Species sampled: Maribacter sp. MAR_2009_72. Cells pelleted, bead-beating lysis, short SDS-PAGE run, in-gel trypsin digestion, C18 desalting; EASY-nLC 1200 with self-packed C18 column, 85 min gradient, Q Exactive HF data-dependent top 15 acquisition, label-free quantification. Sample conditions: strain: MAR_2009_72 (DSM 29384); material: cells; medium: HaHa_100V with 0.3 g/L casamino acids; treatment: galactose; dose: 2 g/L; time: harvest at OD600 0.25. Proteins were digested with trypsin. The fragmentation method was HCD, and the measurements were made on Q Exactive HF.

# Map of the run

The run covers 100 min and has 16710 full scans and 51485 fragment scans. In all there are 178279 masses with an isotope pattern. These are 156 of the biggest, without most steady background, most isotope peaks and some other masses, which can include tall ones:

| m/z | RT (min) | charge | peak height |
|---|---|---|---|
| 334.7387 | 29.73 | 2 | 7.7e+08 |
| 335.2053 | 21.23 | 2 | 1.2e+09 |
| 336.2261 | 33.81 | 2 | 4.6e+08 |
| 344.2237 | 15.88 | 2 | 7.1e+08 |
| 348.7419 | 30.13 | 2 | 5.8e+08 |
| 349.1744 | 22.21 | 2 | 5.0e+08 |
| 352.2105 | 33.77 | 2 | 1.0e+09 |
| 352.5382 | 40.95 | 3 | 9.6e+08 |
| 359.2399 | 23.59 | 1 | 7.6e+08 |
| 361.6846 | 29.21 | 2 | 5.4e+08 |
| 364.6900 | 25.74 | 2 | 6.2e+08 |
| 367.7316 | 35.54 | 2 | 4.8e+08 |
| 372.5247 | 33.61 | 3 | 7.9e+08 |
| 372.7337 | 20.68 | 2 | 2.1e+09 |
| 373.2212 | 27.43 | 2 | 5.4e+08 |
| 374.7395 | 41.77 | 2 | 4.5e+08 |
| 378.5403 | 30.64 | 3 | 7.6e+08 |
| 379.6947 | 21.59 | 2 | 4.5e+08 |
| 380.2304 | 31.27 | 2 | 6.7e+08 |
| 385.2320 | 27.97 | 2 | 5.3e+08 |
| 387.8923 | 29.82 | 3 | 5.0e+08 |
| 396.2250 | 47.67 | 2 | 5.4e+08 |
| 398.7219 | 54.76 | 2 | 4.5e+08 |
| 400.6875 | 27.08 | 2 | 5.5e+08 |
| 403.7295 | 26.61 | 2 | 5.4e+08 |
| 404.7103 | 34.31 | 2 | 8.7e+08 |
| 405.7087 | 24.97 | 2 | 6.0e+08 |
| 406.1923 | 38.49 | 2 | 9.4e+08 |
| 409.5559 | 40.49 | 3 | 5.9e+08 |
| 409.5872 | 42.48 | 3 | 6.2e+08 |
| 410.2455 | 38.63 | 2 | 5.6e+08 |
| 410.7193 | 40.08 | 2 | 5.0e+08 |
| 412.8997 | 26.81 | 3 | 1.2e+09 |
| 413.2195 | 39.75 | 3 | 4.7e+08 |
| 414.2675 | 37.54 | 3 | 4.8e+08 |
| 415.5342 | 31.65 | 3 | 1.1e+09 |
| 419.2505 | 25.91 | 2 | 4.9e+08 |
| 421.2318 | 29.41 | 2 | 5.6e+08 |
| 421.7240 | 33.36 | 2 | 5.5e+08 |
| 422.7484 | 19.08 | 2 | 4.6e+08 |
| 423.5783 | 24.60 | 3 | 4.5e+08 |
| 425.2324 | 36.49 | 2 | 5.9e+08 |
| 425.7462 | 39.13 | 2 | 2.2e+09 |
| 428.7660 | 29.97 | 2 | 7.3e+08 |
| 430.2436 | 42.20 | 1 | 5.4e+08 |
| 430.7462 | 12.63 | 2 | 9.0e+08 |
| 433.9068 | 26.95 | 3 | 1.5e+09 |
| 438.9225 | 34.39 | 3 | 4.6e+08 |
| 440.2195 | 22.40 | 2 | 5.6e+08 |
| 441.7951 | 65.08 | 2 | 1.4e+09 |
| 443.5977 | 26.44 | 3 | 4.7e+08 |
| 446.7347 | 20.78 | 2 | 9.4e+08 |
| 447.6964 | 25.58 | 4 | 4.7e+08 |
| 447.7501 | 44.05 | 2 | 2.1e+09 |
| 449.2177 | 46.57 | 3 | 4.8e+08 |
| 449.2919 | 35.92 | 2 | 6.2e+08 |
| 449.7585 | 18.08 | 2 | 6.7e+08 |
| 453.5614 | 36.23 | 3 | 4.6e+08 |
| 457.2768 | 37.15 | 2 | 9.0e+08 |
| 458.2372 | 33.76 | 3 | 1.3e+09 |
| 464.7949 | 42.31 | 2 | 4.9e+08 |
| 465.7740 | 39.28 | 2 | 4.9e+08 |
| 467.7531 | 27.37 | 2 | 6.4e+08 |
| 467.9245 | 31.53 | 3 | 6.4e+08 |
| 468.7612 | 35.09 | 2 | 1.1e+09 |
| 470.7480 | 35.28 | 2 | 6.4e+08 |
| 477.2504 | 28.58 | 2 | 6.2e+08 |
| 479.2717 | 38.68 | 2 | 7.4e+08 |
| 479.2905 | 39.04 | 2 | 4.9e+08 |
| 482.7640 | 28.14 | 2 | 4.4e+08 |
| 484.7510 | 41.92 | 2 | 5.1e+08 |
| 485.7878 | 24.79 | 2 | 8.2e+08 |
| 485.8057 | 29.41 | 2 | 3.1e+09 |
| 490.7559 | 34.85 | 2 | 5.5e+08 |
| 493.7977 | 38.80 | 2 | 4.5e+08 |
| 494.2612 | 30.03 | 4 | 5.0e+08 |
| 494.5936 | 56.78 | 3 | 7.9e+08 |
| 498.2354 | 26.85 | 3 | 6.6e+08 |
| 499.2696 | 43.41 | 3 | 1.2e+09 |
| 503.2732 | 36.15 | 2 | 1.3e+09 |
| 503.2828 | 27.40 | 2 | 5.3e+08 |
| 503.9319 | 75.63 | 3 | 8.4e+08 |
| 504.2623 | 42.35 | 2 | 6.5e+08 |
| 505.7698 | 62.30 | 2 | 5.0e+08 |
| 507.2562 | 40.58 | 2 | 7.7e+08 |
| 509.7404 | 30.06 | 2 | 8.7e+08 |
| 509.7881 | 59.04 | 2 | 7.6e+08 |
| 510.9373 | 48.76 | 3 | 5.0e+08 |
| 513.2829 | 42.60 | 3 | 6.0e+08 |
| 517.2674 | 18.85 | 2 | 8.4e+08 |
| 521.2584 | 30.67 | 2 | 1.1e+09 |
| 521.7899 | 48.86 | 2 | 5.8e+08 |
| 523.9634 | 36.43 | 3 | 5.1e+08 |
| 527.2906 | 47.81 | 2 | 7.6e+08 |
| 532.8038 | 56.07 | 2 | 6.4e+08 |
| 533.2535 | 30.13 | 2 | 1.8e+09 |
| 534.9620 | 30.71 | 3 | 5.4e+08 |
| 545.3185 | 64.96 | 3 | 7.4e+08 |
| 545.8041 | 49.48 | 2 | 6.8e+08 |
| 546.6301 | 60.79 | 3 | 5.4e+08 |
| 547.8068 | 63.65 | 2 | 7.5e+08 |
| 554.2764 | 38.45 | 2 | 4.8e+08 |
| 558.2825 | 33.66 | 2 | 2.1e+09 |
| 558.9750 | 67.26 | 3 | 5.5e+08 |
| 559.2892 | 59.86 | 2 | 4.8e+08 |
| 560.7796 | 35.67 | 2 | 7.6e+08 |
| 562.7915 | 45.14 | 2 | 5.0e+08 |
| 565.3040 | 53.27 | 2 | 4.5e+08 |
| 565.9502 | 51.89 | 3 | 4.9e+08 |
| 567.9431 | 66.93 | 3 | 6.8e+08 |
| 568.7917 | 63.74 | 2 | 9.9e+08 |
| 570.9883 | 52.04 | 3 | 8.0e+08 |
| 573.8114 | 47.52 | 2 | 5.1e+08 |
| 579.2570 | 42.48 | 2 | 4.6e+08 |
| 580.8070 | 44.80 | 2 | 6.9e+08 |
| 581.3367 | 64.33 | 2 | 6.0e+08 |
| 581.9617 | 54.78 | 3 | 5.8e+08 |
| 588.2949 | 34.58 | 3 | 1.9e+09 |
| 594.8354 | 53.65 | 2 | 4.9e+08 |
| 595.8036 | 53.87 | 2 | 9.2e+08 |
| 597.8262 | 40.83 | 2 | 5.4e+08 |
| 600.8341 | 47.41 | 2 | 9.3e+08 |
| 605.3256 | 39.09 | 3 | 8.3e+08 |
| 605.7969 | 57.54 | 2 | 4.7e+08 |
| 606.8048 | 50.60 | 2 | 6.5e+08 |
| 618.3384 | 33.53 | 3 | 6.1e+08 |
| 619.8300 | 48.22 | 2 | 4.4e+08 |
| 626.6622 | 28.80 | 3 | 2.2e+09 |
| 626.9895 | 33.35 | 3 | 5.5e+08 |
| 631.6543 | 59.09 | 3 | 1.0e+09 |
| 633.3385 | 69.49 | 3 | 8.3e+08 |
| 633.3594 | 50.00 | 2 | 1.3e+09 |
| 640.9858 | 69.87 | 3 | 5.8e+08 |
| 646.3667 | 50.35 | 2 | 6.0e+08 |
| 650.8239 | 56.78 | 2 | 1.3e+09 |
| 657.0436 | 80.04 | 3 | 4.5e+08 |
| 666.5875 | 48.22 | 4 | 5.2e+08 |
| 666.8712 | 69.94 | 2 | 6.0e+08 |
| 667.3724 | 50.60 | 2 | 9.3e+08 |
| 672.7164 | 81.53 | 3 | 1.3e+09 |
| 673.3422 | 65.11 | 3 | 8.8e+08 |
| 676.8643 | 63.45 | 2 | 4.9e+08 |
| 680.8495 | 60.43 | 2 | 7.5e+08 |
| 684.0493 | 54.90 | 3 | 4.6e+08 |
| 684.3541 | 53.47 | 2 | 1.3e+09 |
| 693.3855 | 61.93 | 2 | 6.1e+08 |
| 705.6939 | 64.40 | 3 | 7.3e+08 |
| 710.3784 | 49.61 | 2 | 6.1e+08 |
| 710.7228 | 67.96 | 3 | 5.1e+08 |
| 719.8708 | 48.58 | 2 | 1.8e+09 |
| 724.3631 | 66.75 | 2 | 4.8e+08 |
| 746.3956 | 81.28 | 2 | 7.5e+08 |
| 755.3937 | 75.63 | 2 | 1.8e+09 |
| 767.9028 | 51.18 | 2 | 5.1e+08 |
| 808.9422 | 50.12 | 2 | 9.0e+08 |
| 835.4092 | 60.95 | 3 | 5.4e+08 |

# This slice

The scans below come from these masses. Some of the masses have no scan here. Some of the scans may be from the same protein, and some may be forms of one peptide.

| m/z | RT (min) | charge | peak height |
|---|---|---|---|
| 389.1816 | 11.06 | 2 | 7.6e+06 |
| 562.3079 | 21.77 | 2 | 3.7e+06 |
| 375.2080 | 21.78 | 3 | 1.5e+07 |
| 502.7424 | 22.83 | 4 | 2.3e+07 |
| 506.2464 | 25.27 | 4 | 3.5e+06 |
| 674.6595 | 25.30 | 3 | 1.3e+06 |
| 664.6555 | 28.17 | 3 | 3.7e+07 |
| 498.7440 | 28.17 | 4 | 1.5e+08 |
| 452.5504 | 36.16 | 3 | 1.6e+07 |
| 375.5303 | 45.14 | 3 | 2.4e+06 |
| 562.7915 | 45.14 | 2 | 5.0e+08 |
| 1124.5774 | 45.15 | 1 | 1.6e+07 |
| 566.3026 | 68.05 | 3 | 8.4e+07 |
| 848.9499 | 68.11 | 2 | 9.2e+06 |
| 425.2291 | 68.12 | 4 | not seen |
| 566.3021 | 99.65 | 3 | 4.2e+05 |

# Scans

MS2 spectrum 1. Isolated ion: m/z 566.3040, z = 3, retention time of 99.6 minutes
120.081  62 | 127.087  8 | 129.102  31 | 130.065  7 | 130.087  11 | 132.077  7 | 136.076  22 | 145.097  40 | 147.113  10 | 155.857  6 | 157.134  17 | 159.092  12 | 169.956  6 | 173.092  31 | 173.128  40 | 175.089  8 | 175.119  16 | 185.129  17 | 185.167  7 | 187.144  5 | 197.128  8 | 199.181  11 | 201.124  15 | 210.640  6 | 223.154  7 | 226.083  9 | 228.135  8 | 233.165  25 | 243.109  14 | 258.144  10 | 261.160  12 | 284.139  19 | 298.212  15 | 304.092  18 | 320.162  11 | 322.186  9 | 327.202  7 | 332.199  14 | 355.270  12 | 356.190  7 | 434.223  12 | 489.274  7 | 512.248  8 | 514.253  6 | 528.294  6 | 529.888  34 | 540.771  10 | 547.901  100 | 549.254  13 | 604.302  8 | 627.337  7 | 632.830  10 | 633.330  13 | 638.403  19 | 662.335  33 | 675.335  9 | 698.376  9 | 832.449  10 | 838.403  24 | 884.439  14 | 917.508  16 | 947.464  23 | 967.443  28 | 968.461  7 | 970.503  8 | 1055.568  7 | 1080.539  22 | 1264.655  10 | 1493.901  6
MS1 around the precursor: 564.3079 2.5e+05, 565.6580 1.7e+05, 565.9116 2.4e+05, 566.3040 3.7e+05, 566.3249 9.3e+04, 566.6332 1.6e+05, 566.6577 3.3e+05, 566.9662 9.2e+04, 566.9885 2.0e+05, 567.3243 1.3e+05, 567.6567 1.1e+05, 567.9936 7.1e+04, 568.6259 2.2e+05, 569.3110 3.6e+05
What each peak is:
  175.119 y1
  489.274 y4
  604.302 y5
  675.335 y6
  838.403 y7
  967.443 y8
  1080.539 y9
  540.771 y9++
  1264.655 y11
  632.830 y11++
  173.092 b2
  320.162 b3
  145.097 a2
  298.212 IAL internal
  332.199 AFI internal
  120.081 immonium F
  136.076 immonium Y
  633.330 y11++ M+1
First choice: TAFIALLEYADGEKR - 99%
Source protein: Large ribosomal subunit protein uL2 (rplB, A0A1H4N920, Maribacter dokdonensis)
Likely also present: KLLPWIDGLLDASEK (3+), giving y1 147.113, b3 355.270, y4 434.223, y5 549.254, b5 638.403, y6 662.335, y9 947.464

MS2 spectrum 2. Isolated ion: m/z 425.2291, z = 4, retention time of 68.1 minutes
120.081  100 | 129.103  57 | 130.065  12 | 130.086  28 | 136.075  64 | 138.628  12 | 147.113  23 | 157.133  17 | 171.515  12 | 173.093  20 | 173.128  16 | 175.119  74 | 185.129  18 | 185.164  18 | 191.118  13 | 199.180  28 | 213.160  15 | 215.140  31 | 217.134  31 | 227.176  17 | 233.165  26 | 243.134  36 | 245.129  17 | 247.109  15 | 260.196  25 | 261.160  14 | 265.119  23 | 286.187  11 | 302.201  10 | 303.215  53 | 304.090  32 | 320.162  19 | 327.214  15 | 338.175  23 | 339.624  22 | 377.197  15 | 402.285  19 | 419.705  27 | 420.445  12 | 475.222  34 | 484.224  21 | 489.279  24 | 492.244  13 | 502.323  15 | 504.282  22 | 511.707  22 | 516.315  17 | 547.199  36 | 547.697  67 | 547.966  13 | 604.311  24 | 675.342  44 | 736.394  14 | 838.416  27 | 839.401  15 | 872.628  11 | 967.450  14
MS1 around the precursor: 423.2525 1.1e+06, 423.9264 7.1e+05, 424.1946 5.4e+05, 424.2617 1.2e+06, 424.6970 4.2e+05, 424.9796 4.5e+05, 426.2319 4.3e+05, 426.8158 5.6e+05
What each peak is:
  175.119 y1
  303.215 y2
  489.279 y4
  604.311 y5
  675.342 y6
  338.175 y6++
  419.705 y7++
  967.450 y8
  484.224 y8++
  173.093 b2
  320.162 b3
  504.282 b5
  286.187 y2-NH3
  475.222 y8-H2O++
  157.133 IA-CO internal
  185.129 IA internal
  199.180 LL-CO internal
  215.140 LE-CO internal
  227.176 LL internal
  233.165 FI-CO internal
  243.134 LE internal
  261.160 FI internal
  120.081 immonium F
  136.075 immonium Y
First choice: TAFIALLEYADGEKR picked at isotope +1 - 99%
Source protein: Large ribosomal subunit protein uL2 (rplB, A0A1H4N920, Maribacter dokdonensis)

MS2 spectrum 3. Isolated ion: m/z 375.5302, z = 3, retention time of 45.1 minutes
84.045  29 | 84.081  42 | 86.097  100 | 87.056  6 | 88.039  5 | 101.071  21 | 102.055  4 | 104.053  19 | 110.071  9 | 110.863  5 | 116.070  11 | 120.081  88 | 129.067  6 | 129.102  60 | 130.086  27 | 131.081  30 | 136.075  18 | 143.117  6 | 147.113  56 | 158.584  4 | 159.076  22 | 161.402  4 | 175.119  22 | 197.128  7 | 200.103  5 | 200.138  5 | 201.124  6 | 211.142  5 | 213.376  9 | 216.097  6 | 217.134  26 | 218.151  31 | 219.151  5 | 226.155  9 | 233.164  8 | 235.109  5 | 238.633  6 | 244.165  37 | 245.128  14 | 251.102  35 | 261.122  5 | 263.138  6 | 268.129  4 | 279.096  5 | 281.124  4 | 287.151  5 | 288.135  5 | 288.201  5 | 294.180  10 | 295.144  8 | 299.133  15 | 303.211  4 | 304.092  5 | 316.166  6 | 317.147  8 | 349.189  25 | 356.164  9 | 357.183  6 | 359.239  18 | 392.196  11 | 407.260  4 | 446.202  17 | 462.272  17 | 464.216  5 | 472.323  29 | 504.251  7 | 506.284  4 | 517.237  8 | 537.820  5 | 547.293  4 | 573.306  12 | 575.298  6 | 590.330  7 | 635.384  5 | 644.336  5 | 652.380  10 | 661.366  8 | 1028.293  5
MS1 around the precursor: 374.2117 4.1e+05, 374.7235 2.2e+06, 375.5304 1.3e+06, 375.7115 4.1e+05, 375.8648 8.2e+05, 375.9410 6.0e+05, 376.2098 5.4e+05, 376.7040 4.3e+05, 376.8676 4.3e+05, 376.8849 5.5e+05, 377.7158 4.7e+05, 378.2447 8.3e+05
What each peak is:
  147.113 y1
  218.151 y2
  349.189 y3
  462.272 y4
  590.330 y5
  661.366 y6
  159.076 b2
  216.097 b3
  317.147 b4
  464.216 b5
  129.102 y1-H2O
  130.086 y1-NH3
  200.138 y2-H2O
  201.124 y2-NH3
  573.306 y5-NH3
  287.151 y5-NH3++
  644.336 y6-NH3
  299.133 b4-H2O
  446.202 b5-H2O
  517.237 b6-H2O
  131.081 a2
  129.067 AG internal
  200.103 AQ internal
  316.166 LMA internal
  84.045 immonium Q-NH3
  84.081 immonium K-NH3
  86.097 immonium L/I
  101.071 immonium Q
  104.053 immonium M
  120.081 immonium F
First choice: SAGTFAQLMAK - 99%
Source protein: Large ribosomal subunit protein uL2 (rplB, A0A1H4N920, Maribacter dokdonensis)

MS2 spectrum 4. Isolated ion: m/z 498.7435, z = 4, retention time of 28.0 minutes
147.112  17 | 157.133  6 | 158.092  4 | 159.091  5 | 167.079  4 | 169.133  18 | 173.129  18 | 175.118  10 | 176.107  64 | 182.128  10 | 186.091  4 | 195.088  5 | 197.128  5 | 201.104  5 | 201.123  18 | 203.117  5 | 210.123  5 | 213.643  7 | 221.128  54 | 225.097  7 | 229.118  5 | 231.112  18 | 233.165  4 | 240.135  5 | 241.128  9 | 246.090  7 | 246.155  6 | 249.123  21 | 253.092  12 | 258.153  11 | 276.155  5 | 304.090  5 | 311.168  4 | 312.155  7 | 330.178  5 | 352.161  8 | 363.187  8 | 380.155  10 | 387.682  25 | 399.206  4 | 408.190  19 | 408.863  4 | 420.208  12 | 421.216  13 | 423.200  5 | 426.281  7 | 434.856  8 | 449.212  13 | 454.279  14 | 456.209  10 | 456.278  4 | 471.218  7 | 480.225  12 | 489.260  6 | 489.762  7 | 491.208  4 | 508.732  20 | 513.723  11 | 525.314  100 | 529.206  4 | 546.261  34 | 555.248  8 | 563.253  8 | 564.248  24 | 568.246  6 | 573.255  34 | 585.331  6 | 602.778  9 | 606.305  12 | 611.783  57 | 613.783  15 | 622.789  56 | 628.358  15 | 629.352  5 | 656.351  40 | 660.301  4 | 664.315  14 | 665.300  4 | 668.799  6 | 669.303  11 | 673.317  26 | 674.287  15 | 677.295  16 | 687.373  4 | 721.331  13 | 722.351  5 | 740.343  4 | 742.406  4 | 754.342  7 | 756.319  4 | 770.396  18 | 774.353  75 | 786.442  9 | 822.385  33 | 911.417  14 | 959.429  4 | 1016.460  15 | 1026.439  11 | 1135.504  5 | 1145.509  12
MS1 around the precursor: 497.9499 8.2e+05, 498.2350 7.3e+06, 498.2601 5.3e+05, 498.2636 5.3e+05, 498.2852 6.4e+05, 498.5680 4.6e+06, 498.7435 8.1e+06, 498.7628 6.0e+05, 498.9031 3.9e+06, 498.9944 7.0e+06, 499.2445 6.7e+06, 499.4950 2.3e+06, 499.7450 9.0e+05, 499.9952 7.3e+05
What each peak is:
  175.118 y1
  546.261 y6
  677.295 y7
  774.353 y8
  387.682 y8++
  911.417 y9
  456.209 y9++
  1026.439 y10
  513.723 y10++
  563.253 y11++
  611.783 y12++
  408.190 y12+++
  668.799 y13++
  258.153 b2
  454.279 b4
  525.314 b5
  656.351 b6
  770.396 b7
  158.092 y1-NH3
  602.778 y12-H2O++
  241.128 b2-NH3
  426.281 a4
  628.358 a6
  246.090 MGG internal
  311.168 NPV internal
  312.155 PVD internal
  352.161 VDH internal
  399.206 PVAM internal
  449.212 PVDH internal
First choice: TRPVAMNPVDHPMGGGE(me)GR - 70%; else other - 30%
Source protein: Large ribosomal subunit protein uL2 (rplB, A0A1H4N920, Maribacter dokdonensis), if the peptide is right

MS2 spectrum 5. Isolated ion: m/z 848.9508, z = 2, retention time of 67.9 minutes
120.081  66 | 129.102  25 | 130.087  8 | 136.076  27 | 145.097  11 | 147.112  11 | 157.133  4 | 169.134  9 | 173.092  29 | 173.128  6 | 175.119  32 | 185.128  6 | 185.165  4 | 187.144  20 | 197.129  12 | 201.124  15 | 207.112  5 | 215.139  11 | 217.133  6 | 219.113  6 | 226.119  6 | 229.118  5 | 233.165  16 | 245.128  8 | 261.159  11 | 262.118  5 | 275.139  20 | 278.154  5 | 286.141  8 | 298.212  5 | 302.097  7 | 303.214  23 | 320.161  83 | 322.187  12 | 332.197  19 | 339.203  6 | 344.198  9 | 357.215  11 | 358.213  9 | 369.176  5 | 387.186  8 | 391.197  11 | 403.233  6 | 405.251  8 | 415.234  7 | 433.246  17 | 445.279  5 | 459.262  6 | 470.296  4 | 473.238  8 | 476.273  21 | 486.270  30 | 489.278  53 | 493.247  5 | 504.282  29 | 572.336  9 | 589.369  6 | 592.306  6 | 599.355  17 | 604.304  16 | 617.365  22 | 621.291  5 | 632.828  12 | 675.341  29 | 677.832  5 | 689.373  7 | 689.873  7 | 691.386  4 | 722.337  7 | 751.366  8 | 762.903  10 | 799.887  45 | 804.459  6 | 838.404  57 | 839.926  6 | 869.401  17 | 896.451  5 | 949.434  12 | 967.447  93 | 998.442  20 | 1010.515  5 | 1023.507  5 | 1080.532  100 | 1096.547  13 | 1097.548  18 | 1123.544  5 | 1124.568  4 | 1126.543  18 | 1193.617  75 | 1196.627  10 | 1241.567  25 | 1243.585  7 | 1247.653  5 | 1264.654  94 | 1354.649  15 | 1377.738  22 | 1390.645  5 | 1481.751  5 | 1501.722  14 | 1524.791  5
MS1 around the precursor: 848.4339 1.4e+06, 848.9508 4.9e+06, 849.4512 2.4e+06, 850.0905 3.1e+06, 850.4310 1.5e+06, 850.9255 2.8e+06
The same neutral mass as scan 1, at another charge, but 32 min earlier. Recurring here: that scan's y4, y5, y6, y7, y8, y9, y11 and y11++.
What each peak is:
  175.119 y1
  303.214 y2
  489.278 y4
  604.304 y5
  675.341 y6
  838.404 y7
  967.447 y8
  1080.532 y9
  1193.617 y10
  1264.654 y11
  632.828 y11++
  1377.738 y12
  689.373 y12++
  762.903 y13++
  173.092 b2
  320.161 b3
  433.246 b4
  504.282 b5
  617.365 b6
  949.434 y8-H2O
  415.234 b4-H2O
  486.270 b5-H2O
  599.355 b6-H2O
  145.097 a2
  405.251 a4
  589.369 a6
  157.133 IA-CO internal
  185.128 IA internal
  219.113 AF internal
  233.165 FI-CO internal
  261.159 FI internal
  298.212 IAL internal
  302.097 DGE internal
  332.197 AFI internal
  403.233 AFIA internal
  445.279 FIAL internal
  120.081 immonium F
  136.076 immonium Y
  689.873 y12++ M+1
First choice: TAFIALLEYADGEKR - 99%
Source protein: Large ribosomal subunit protein uL2 (rplB, A0A1H4N920, Maribacter dokdonensis)

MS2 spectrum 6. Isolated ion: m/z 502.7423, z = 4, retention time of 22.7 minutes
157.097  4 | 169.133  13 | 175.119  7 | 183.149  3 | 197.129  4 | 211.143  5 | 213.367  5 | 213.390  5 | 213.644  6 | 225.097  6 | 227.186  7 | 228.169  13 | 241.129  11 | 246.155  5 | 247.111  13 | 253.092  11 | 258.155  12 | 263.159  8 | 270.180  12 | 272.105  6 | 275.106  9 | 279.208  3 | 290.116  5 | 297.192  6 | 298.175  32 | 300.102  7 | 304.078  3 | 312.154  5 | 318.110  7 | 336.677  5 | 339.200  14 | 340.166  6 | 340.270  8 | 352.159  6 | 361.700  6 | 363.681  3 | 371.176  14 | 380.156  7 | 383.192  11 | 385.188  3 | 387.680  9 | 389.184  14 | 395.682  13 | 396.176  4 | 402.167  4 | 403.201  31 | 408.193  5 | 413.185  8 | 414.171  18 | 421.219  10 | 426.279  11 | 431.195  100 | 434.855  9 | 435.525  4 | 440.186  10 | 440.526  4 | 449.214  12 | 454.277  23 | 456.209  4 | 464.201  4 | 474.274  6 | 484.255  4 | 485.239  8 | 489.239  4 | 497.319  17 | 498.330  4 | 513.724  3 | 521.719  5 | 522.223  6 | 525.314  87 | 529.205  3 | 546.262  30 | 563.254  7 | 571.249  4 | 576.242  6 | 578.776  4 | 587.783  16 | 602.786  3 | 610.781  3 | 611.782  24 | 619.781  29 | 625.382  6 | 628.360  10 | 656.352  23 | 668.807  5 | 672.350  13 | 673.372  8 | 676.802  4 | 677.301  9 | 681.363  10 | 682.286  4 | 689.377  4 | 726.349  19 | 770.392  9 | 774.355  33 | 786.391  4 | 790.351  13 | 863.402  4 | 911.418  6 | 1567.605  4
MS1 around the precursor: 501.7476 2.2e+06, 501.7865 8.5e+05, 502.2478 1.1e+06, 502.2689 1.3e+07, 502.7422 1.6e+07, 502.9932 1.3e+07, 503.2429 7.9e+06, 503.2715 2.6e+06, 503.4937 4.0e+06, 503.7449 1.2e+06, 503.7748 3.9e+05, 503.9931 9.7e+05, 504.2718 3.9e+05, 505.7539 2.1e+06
What each peak is:
  175.119 y1
  489.239 y5
  546.262 y6
  677.301 y7
  774.355 y8
  387.680 y8++
  911.418 y9
  456.209 y9++
  513.724 y10++
  563.254 y11++
  611.782 y12++
  408.193 y12+++
  668.807 y13++
  258.155 b2
  454.277 b4
  525.314 b5
  263.159 b5++
  672.350 b6
  336.677 b6++
  786.391 b7
  602.786 y12-H2O++
  241.129 b2-NH3
  385.188 b7-NH3++
  426.279 a4
  497.319 a5
  312.154 PVD internal
  352.159 VDH internal
  449.214 PVDH internal
First choice: TRPVAM(ox)NPVDHPMGGGE(me)GR - 70%; else other - 30%
Source protein: Large ribosomal subunit protein uL2 (rplB, A0A1H4N920, Maribacter dokdonensis), if the peptide is right

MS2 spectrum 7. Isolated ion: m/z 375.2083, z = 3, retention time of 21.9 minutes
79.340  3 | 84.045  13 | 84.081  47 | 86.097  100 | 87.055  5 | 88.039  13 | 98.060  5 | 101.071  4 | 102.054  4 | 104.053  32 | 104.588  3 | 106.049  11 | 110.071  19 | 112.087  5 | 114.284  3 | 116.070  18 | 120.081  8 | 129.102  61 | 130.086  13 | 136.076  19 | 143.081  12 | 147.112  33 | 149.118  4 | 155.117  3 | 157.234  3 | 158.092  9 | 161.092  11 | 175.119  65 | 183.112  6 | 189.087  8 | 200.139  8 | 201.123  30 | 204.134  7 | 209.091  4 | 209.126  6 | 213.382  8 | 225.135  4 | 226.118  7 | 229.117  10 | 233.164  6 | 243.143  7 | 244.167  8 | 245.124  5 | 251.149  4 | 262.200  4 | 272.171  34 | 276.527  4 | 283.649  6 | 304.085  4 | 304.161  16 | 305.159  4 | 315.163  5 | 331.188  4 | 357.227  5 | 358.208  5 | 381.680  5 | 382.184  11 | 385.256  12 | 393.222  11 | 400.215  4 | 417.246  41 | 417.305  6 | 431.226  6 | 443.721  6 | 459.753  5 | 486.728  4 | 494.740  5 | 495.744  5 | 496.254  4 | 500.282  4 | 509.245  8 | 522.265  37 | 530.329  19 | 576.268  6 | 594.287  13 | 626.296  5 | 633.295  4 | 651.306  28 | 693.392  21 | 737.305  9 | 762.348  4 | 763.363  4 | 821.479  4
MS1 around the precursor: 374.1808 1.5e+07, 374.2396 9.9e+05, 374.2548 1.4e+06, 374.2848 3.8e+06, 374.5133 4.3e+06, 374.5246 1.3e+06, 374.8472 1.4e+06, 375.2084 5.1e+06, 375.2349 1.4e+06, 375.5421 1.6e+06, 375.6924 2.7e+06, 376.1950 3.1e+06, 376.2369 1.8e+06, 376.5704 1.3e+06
What each peak is:
  175.119 y1
  304.161 y2
  417.246 y3
  209.126 y3++
  530.329 y4
  693.392 y5
  821.479 y6
  189.087 b2
  431.226 b4
  594.287 b5
  158.092 y1-NH3
  400.215 y3-NH3
  459.753 y7-NH3++
  161.092 a2
  84.045 immonium E-H2O
  84.081 immonium K-NH3
  86.097 immonium L/I
  87.055 immonium N
  102.054 immonium E
  112.087 immonium R-NH3
  136.076 immonium Y
First choice: STNKYIIER - 99%
Source protein: Large ribosomal subunit protein uL2 (rplB, A0A1H4N920, Maribacter dokdonensis)

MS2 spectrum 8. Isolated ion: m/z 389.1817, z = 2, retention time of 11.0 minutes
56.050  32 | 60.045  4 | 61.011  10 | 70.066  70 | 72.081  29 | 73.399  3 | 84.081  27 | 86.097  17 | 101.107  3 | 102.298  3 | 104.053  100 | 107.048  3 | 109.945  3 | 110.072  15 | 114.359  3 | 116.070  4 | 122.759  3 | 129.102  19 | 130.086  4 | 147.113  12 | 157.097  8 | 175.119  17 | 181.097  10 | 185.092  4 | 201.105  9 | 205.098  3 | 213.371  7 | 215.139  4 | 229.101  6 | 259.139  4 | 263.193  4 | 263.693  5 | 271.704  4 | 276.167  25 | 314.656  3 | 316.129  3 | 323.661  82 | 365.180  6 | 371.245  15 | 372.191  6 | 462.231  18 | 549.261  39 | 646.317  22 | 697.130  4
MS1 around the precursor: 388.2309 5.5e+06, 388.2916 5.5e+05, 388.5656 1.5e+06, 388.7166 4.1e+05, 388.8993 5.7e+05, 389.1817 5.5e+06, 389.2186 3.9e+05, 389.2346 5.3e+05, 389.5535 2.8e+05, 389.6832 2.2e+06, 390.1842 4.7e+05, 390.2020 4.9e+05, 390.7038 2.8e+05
What each peak is:
  175.119 y1
  276.167 y2
  462.231 y4
  549.261 y5
  646.317 y6
  323.661 y6++
  229.101 b2
  316.129 b3
  259.139 y2-NH3
  314.656 y6-H2O++
  201.105 a2
  157.097 PS-CO internal
  185.092 PS internal
  60.045 immonium S
  70.066 immonium P
  104.053 immonium M
First choice: MPSGETR - 99%
Source protein: Large ribosomal subunit protein uL2 (rplB, A0A1H4N920, Maribacter dokdonensis)

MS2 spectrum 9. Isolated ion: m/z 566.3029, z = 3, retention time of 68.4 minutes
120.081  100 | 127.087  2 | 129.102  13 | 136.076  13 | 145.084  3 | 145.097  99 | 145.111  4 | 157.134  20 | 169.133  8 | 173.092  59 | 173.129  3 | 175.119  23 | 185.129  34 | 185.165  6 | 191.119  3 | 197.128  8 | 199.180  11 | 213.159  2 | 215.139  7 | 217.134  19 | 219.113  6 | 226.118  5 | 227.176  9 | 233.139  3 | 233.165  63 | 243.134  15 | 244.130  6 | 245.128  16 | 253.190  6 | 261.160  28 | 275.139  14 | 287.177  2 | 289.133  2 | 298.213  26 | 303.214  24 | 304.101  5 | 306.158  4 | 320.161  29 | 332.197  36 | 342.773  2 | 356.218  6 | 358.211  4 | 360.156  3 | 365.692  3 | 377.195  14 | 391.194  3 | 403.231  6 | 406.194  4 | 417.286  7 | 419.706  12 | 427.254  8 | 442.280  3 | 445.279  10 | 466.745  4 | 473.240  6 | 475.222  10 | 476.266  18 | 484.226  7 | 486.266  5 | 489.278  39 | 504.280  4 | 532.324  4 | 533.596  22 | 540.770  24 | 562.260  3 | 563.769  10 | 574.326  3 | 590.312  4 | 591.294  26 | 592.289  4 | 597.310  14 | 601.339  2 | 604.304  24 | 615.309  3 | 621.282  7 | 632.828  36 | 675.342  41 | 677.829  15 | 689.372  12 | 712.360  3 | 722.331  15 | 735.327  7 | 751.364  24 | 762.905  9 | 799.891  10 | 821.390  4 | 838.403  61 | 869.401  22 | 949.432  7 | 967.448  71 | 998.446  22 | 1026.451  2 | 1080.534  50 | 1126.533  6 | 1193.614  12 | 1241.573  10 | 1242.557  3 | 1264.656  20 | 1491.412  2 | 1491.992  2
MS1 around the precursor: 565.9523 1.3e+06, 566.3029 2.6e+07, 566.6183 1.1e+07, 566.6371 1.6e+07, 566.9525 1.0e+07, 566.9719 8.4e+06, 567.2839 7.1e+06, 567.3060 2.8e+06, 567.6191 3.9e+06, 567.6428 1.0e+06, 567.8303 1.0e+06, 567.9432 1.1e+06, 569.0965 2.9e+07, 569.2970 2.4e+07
The same neutral mass as scan 5, at another charge and at about the same time. Shared peaks include that scan's y7, y8, y9, y10, y11, y11++, y12++ and y13++.
What each peak is:
  175.119 y1
  303.214 y2
  489.278 y4
  604.304 y5
  675.342 y6
  838.403 y7
  419.706 y7++
  967.448 y8
  484.226 y8++
  1080.534 y9
  540.770 y9++
  1193.614 y10
  597.310 y10++
  1264.656 y11
  632.828 y11++
  689.372 y12++
  762.905 y13++
  173.092 b2
  320.161 b3
  504.280 b5
  949.432 y8-H2O
  475.222 y8-H2O++
  486.266 b5-H2O
  145.097 a2
  157.134 IA-CO internal
  185.129 IA internal
  191.119 AF-CO internal
  199.180 LL-CO internal
  215.139 LE-CO internal
  219.113 AF internal
  227.176 LL internal
  233.165 FI-CO internal
  243.134 LE internal
  261.160 FI internal
  298.213 IAL internal
  332.197 AFI internal
  356.218 LLE internal
  403.231 AFIA internal
  406.194 LEY internal
  427.254 ALLE internal
  445.279 FIAL internal
  120.081 immonium F
  136.076 immonium Y
First choice: TAFIALLEYADGEKR - 99%
Source protein: Large ribosomal subunit protein uL2 (rplB, A0A1H4N920, Maribacter dokdonensis)
Likely also present: VPFLDKEFMDVAMR (3+), giving b2 197.128, y2 306.158, y3 377.195, y4 476.266, y5 591.294, y6 722.331, y7 869.401, y8 998.446, y9 1126.533, y10 1241.573

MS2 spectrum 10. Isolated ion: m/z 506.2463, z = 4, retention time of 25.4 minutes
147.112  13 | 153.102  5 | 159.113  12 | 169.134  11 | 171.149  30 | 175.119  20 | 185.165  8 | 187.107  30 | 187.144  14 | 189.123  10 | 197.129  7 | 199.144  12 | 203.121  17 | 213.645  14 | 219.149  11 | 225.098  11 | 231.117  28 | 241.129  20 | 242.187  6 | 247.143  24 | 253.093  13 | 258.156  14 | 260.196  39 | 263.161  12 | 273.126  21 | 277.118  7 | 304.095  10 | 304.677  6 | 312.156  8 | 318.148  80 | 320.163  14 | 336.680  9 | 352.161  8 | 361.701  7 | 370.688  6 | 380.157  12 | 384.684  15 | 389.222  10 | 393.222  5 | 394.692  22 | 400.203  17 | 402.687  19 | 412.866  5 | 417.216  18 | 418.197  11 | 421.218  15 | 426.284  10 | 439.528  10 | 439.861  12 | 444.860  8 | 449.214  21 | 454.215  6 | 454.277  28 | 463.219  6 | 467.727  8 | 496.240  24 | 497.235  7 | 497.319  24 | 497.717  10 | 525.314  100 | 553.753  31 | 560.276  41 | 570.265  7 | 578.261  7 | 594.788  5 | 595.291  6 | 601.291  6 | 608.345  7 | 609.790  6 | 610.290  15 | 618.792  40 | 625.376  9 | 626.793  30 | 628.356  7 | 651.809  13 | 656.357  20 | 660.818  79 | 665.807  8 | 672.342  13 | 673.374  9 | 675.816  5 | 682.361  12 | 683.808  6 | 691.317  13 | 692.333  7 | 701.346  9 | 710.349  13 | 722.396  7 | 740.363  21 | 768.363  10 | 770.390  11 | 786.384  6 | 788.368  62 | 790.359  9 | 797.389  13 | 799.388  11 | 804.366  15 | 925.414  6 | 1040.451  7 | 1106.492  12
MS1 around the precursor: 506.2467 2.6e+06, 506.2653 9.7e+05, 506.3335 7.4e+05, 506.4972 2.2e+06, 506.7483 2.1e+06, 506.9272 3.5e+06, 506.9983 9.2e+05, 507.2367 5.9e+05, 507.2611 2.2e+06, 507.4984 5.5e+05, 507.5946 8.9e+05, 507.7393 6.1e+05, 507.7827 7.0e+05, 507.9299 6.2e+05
What each peak is:
  389.222 y3
  560.276 y6
  691.317 y7
  788.368 y8
  394.692 y8++
  925.414 y9
  463.219 y9++
  1040.451 y10
  570.265 y11++
  618.792 y12++
  412.866 y12+++
  675.816 y13++
  258.156 b2
  454.277 b4
  525.314 b5
  263.161 b5++
  672.342 b6
  336.680 b6++
  786.384 b7
  454.215 y9-H2O++
  609.790 y12-H2O++
  610.290 y12-NH3++
  241.129 b2-NH3
  722.396 b7-CH4SO
  426.284 a4
  497.319 a5
  312.156 PVD internal
  318.148 VAM(ox) internal
  352.161 VDH internal
  449.214 PVDH internal
First choice: TRPVAM(ox)NPVDHPMGGGE(me)GR(me) - 85%; else other - 15%
Source protein: Large ribosomal subunit protein uL2 (rplB, A0A1H4N920, Maribacter dokdonensis)

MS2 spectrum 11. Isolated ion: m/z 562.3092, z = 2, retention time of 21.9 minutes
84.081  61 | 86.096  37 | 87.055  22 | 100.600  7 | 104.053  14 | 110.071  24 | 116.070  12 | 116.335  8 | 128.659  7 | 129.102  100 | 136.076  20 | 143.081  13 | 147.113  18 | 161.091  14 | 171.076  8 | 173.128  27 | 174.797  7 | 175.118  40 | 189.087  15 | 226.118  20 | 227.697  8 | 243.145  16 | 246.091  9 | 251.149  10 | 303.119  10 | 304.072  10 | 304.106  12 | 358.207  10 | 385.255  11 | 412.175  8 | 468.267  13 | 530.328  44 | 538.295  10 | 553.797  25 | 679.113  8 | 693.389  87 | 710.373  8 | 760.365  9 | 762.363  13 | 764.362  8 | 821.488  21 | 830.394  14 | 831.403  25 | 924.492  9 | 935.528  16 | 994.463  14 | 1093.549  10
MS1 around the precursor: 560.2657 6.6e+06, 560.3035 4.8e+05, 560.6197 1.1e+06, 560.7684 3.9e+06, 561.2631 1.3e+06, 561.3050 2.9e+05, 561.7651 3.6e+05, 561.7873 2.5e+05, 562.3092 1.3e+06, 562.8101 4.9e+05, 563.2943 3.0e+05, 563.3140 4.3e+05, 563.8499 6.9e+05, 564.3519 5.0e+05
The same neutral mass as scan 7, at another charge and at about the same time. The peaks in common include that scan's b2, y1, y4, y5 and y6.
What each peak is:
  175.118 y1
  530.328 y4
  693.389 y5
  821.488 y6
  935.528 y7
  468.267 y7++
  189.087 b2
  171.076 b2-H2O
  161.091 a2
  553.797 parent-NH3++
  84.081 immonium K-NH3
  86.096 immonium L/I
  87.055 immonium N
  136.076 immonium Y
First choice: STNKYIIER - 99%
Source protein: Large ribosomal subunit protein uL2 (rplB, A0A1H4N920, Maribacter dokdonensis)

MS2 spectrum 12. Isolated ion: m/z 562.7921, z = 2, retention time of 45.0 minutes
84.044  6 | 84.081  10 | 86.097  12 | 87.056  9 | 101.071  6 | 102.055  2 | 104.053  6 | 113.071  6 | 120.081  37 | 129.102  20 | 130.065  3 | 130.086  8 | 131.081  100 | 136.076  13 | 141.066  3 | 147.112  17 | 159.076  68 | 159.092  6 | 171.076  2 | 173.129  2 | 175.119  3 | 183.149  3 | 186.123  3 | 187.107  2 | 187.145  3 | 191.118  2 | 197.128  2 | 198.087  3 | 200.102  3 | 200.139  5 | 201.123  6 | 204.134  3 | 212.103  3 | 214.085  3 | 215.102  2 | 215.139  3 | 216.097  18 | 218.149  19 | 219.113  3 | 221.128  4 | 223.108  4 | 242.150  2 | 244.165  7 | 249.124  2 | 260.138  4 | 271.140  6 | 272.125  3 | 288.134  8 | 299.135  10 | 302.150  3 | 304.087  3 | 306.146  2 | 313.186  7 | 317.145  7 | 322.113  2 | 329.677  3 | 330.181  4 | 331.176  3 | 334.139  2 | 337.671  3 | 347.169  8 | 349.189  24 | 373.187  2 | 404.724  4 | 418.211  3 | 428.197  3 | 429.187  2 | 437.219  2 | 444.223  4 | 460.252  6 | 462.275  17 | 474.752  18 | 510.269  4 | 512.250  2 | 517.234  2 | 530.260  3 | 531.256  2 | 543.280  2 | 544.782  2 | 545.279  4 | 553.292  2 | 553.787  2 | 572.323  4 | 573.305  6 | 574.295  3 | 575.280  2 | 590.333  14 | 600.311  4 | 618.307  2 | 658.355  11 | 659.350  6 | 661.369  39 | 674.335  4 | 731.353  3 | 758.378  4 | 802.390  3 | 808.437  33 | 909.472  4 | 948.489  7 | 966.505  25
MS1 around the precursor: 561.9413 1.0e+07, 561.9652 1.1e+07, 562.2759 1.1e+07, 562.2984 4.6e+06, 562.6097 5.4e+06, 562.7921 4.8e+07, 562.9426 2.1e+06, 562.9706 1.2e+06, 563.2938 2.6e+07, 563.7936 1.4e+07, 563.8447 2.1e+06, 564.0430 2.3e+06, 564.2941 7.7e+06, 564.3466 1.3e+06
Same neutral mass as scan 3, in a different charge state and at about the same time. Shared peaks include that scan's b3, b4, y1, y2, y3, y4, y5 and y6.
What each peak is:
  147.112 y1
  218.149 y2
  349.189 y3
  462.275 y4
  590.333 y5
  661.369 y6
  808.437 y7
  404.724 y7++
  966.505 y9
  159.076 b2
  216.097 b3
  317.145 b4
  129.102 y1-H2O
  130.086 y1-NH3
  200.139 y2-H2O
  201.123 y2-NH3
  573.305 y5-NH3
  948.489 y9-H2O
  474.752 y9-H2O++
  510.269 y10-H2O++
  141.066 b2-H2O
  198.087 b3-H2O
  299.135 b4-H2O
  517.234 b6-H2O
  758.378 b8-H2O
  131.081 a2
  553.787 parent-H2O++
  191.118 FA-CO internal
  200.102 AQ internal
  219.113 FA internal
  221.128 TF-CO internal
  242.150 QL internal
  249.124 TF internal
  288.134 GTF-H2O internal
  306.146 GTF internal
  313.186 AQL internal
  347.169 FAQ internal
  373.187 QLM internal
  460.252 FAQL internal
  84.044 immonium Q-NH3
  84.081 immonium K-NH3
  86.097 immonium L/I
  101.071 immonium Q
  104.053 immonium M
  120.081 immonium F
First choice: SAGTFAQLMAK - 99%
Source protein: Large ribosomal subunit protein uL2 (rplB, A0A1H4N920, Maribacter dokdonensis)

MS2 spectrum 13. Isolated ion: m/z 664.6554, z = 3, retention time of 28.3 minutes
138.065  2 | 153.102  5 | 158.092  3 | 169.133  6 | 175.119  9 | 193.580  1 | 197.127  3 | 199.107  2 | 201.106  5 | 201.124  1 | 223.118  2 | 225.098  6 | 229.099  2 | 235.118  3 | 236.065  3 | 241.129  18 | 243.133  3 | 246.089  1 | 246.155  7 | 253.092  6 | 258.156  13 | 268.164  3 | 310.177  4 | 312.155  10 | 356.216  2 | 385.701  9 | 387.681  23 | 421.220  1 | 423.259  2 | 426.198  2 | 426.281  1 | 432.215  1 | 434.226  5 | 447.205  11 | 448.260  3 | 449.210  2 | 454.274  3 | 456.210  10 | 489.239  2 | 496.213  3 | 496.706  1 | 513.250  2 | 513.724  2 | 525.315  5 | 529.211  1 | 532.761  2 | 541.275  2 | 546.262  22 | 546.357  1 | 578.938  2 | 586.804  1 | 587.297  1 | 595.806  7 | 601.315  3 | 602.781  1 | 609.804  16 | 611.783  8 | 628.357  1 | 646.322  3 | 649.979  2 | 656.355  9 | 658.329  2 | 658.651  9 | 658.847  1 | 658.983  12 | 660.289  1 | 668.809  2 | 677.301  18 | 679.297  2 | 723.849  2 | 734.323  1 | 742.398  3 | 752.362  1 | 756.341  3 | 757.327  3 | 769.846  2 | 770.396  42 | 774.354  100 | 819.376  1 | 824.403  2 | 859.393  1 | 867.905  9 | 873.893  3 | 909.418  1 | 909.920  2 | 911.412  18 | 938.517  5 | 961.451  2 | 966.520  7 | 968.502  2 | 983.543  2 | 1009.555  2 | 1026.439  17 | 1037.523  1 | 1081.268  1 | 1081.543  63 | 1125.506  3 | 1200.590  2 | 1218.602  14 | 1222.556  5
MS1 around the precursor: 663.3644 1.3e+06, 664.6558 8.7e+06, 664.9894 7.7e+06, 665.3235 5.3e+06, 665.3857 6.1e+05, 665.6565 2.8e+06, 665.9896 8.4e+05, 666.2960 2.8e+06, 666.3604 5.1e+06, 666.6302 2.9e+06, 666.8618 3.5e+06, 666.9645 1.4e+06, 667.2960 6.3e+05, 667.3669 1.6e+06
What each peak is: none made
First choice: no peptide assigned

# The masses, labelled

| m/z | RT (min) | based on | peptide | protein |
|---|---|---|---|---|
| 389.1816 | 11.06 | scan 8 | MPSGETR | rplB |
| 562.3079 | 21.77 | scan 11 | STNKYIIER | rplB |
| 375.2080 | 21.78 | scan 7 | STNKYIIER | rplB |
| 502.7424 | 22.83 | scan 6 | TRPVAM(ox)NPVDHPMGGGE(me)GR (uncertain) | rplB, if the peptide is right |
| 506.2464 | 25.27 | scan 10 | TRPVAM(ox)NPVDHPMGGGE(me)GR(me) | rplB |
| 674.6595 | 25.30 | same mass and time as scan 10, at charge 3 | TRPVAM(ox)NPVDHPMGGGE(me)GR(me) | rplB |
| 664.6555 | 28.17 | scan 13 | unlabelled | - |
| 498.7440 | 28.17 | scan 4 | TRPVAMNPVDHPMGGGE(me)GR (uncertain) | rplB, if the peptide is right |
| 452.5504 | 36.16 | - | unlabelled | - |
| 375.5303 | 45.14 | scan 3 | SAGTFAQLMAK | rplB |
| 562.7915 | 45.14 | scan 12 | SAGTFAQLMAK | rplB |
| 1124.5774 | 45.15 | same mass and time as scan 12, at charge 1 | SAGTFAQLMAK | rplB |
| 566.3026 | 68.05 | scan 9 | TAFIALLEYADGEKR | rplB |
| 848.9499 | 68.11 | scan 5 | TAFIALLEYADGEKR | rplB |
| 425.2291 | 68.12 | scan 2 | TAFIALLEYADGEKR picked at isotope +1 | rplB |
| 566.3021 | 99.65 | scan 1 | TAFIALLEYADGEKR | rplB |

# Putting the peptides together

- Scans 1, 2, 3, 5, 7, 8, 9, 10, 11 and 12: 5 peptides of Large ribosomal subunit protein uL2 (rplB, A0A1H4N920, Maribacter dokdonensis). These scans cover residues 88-102, 157-167, 176-182, 220-238 and 263-271 of its 274 residues. Scans 4 and 6 may belong here too.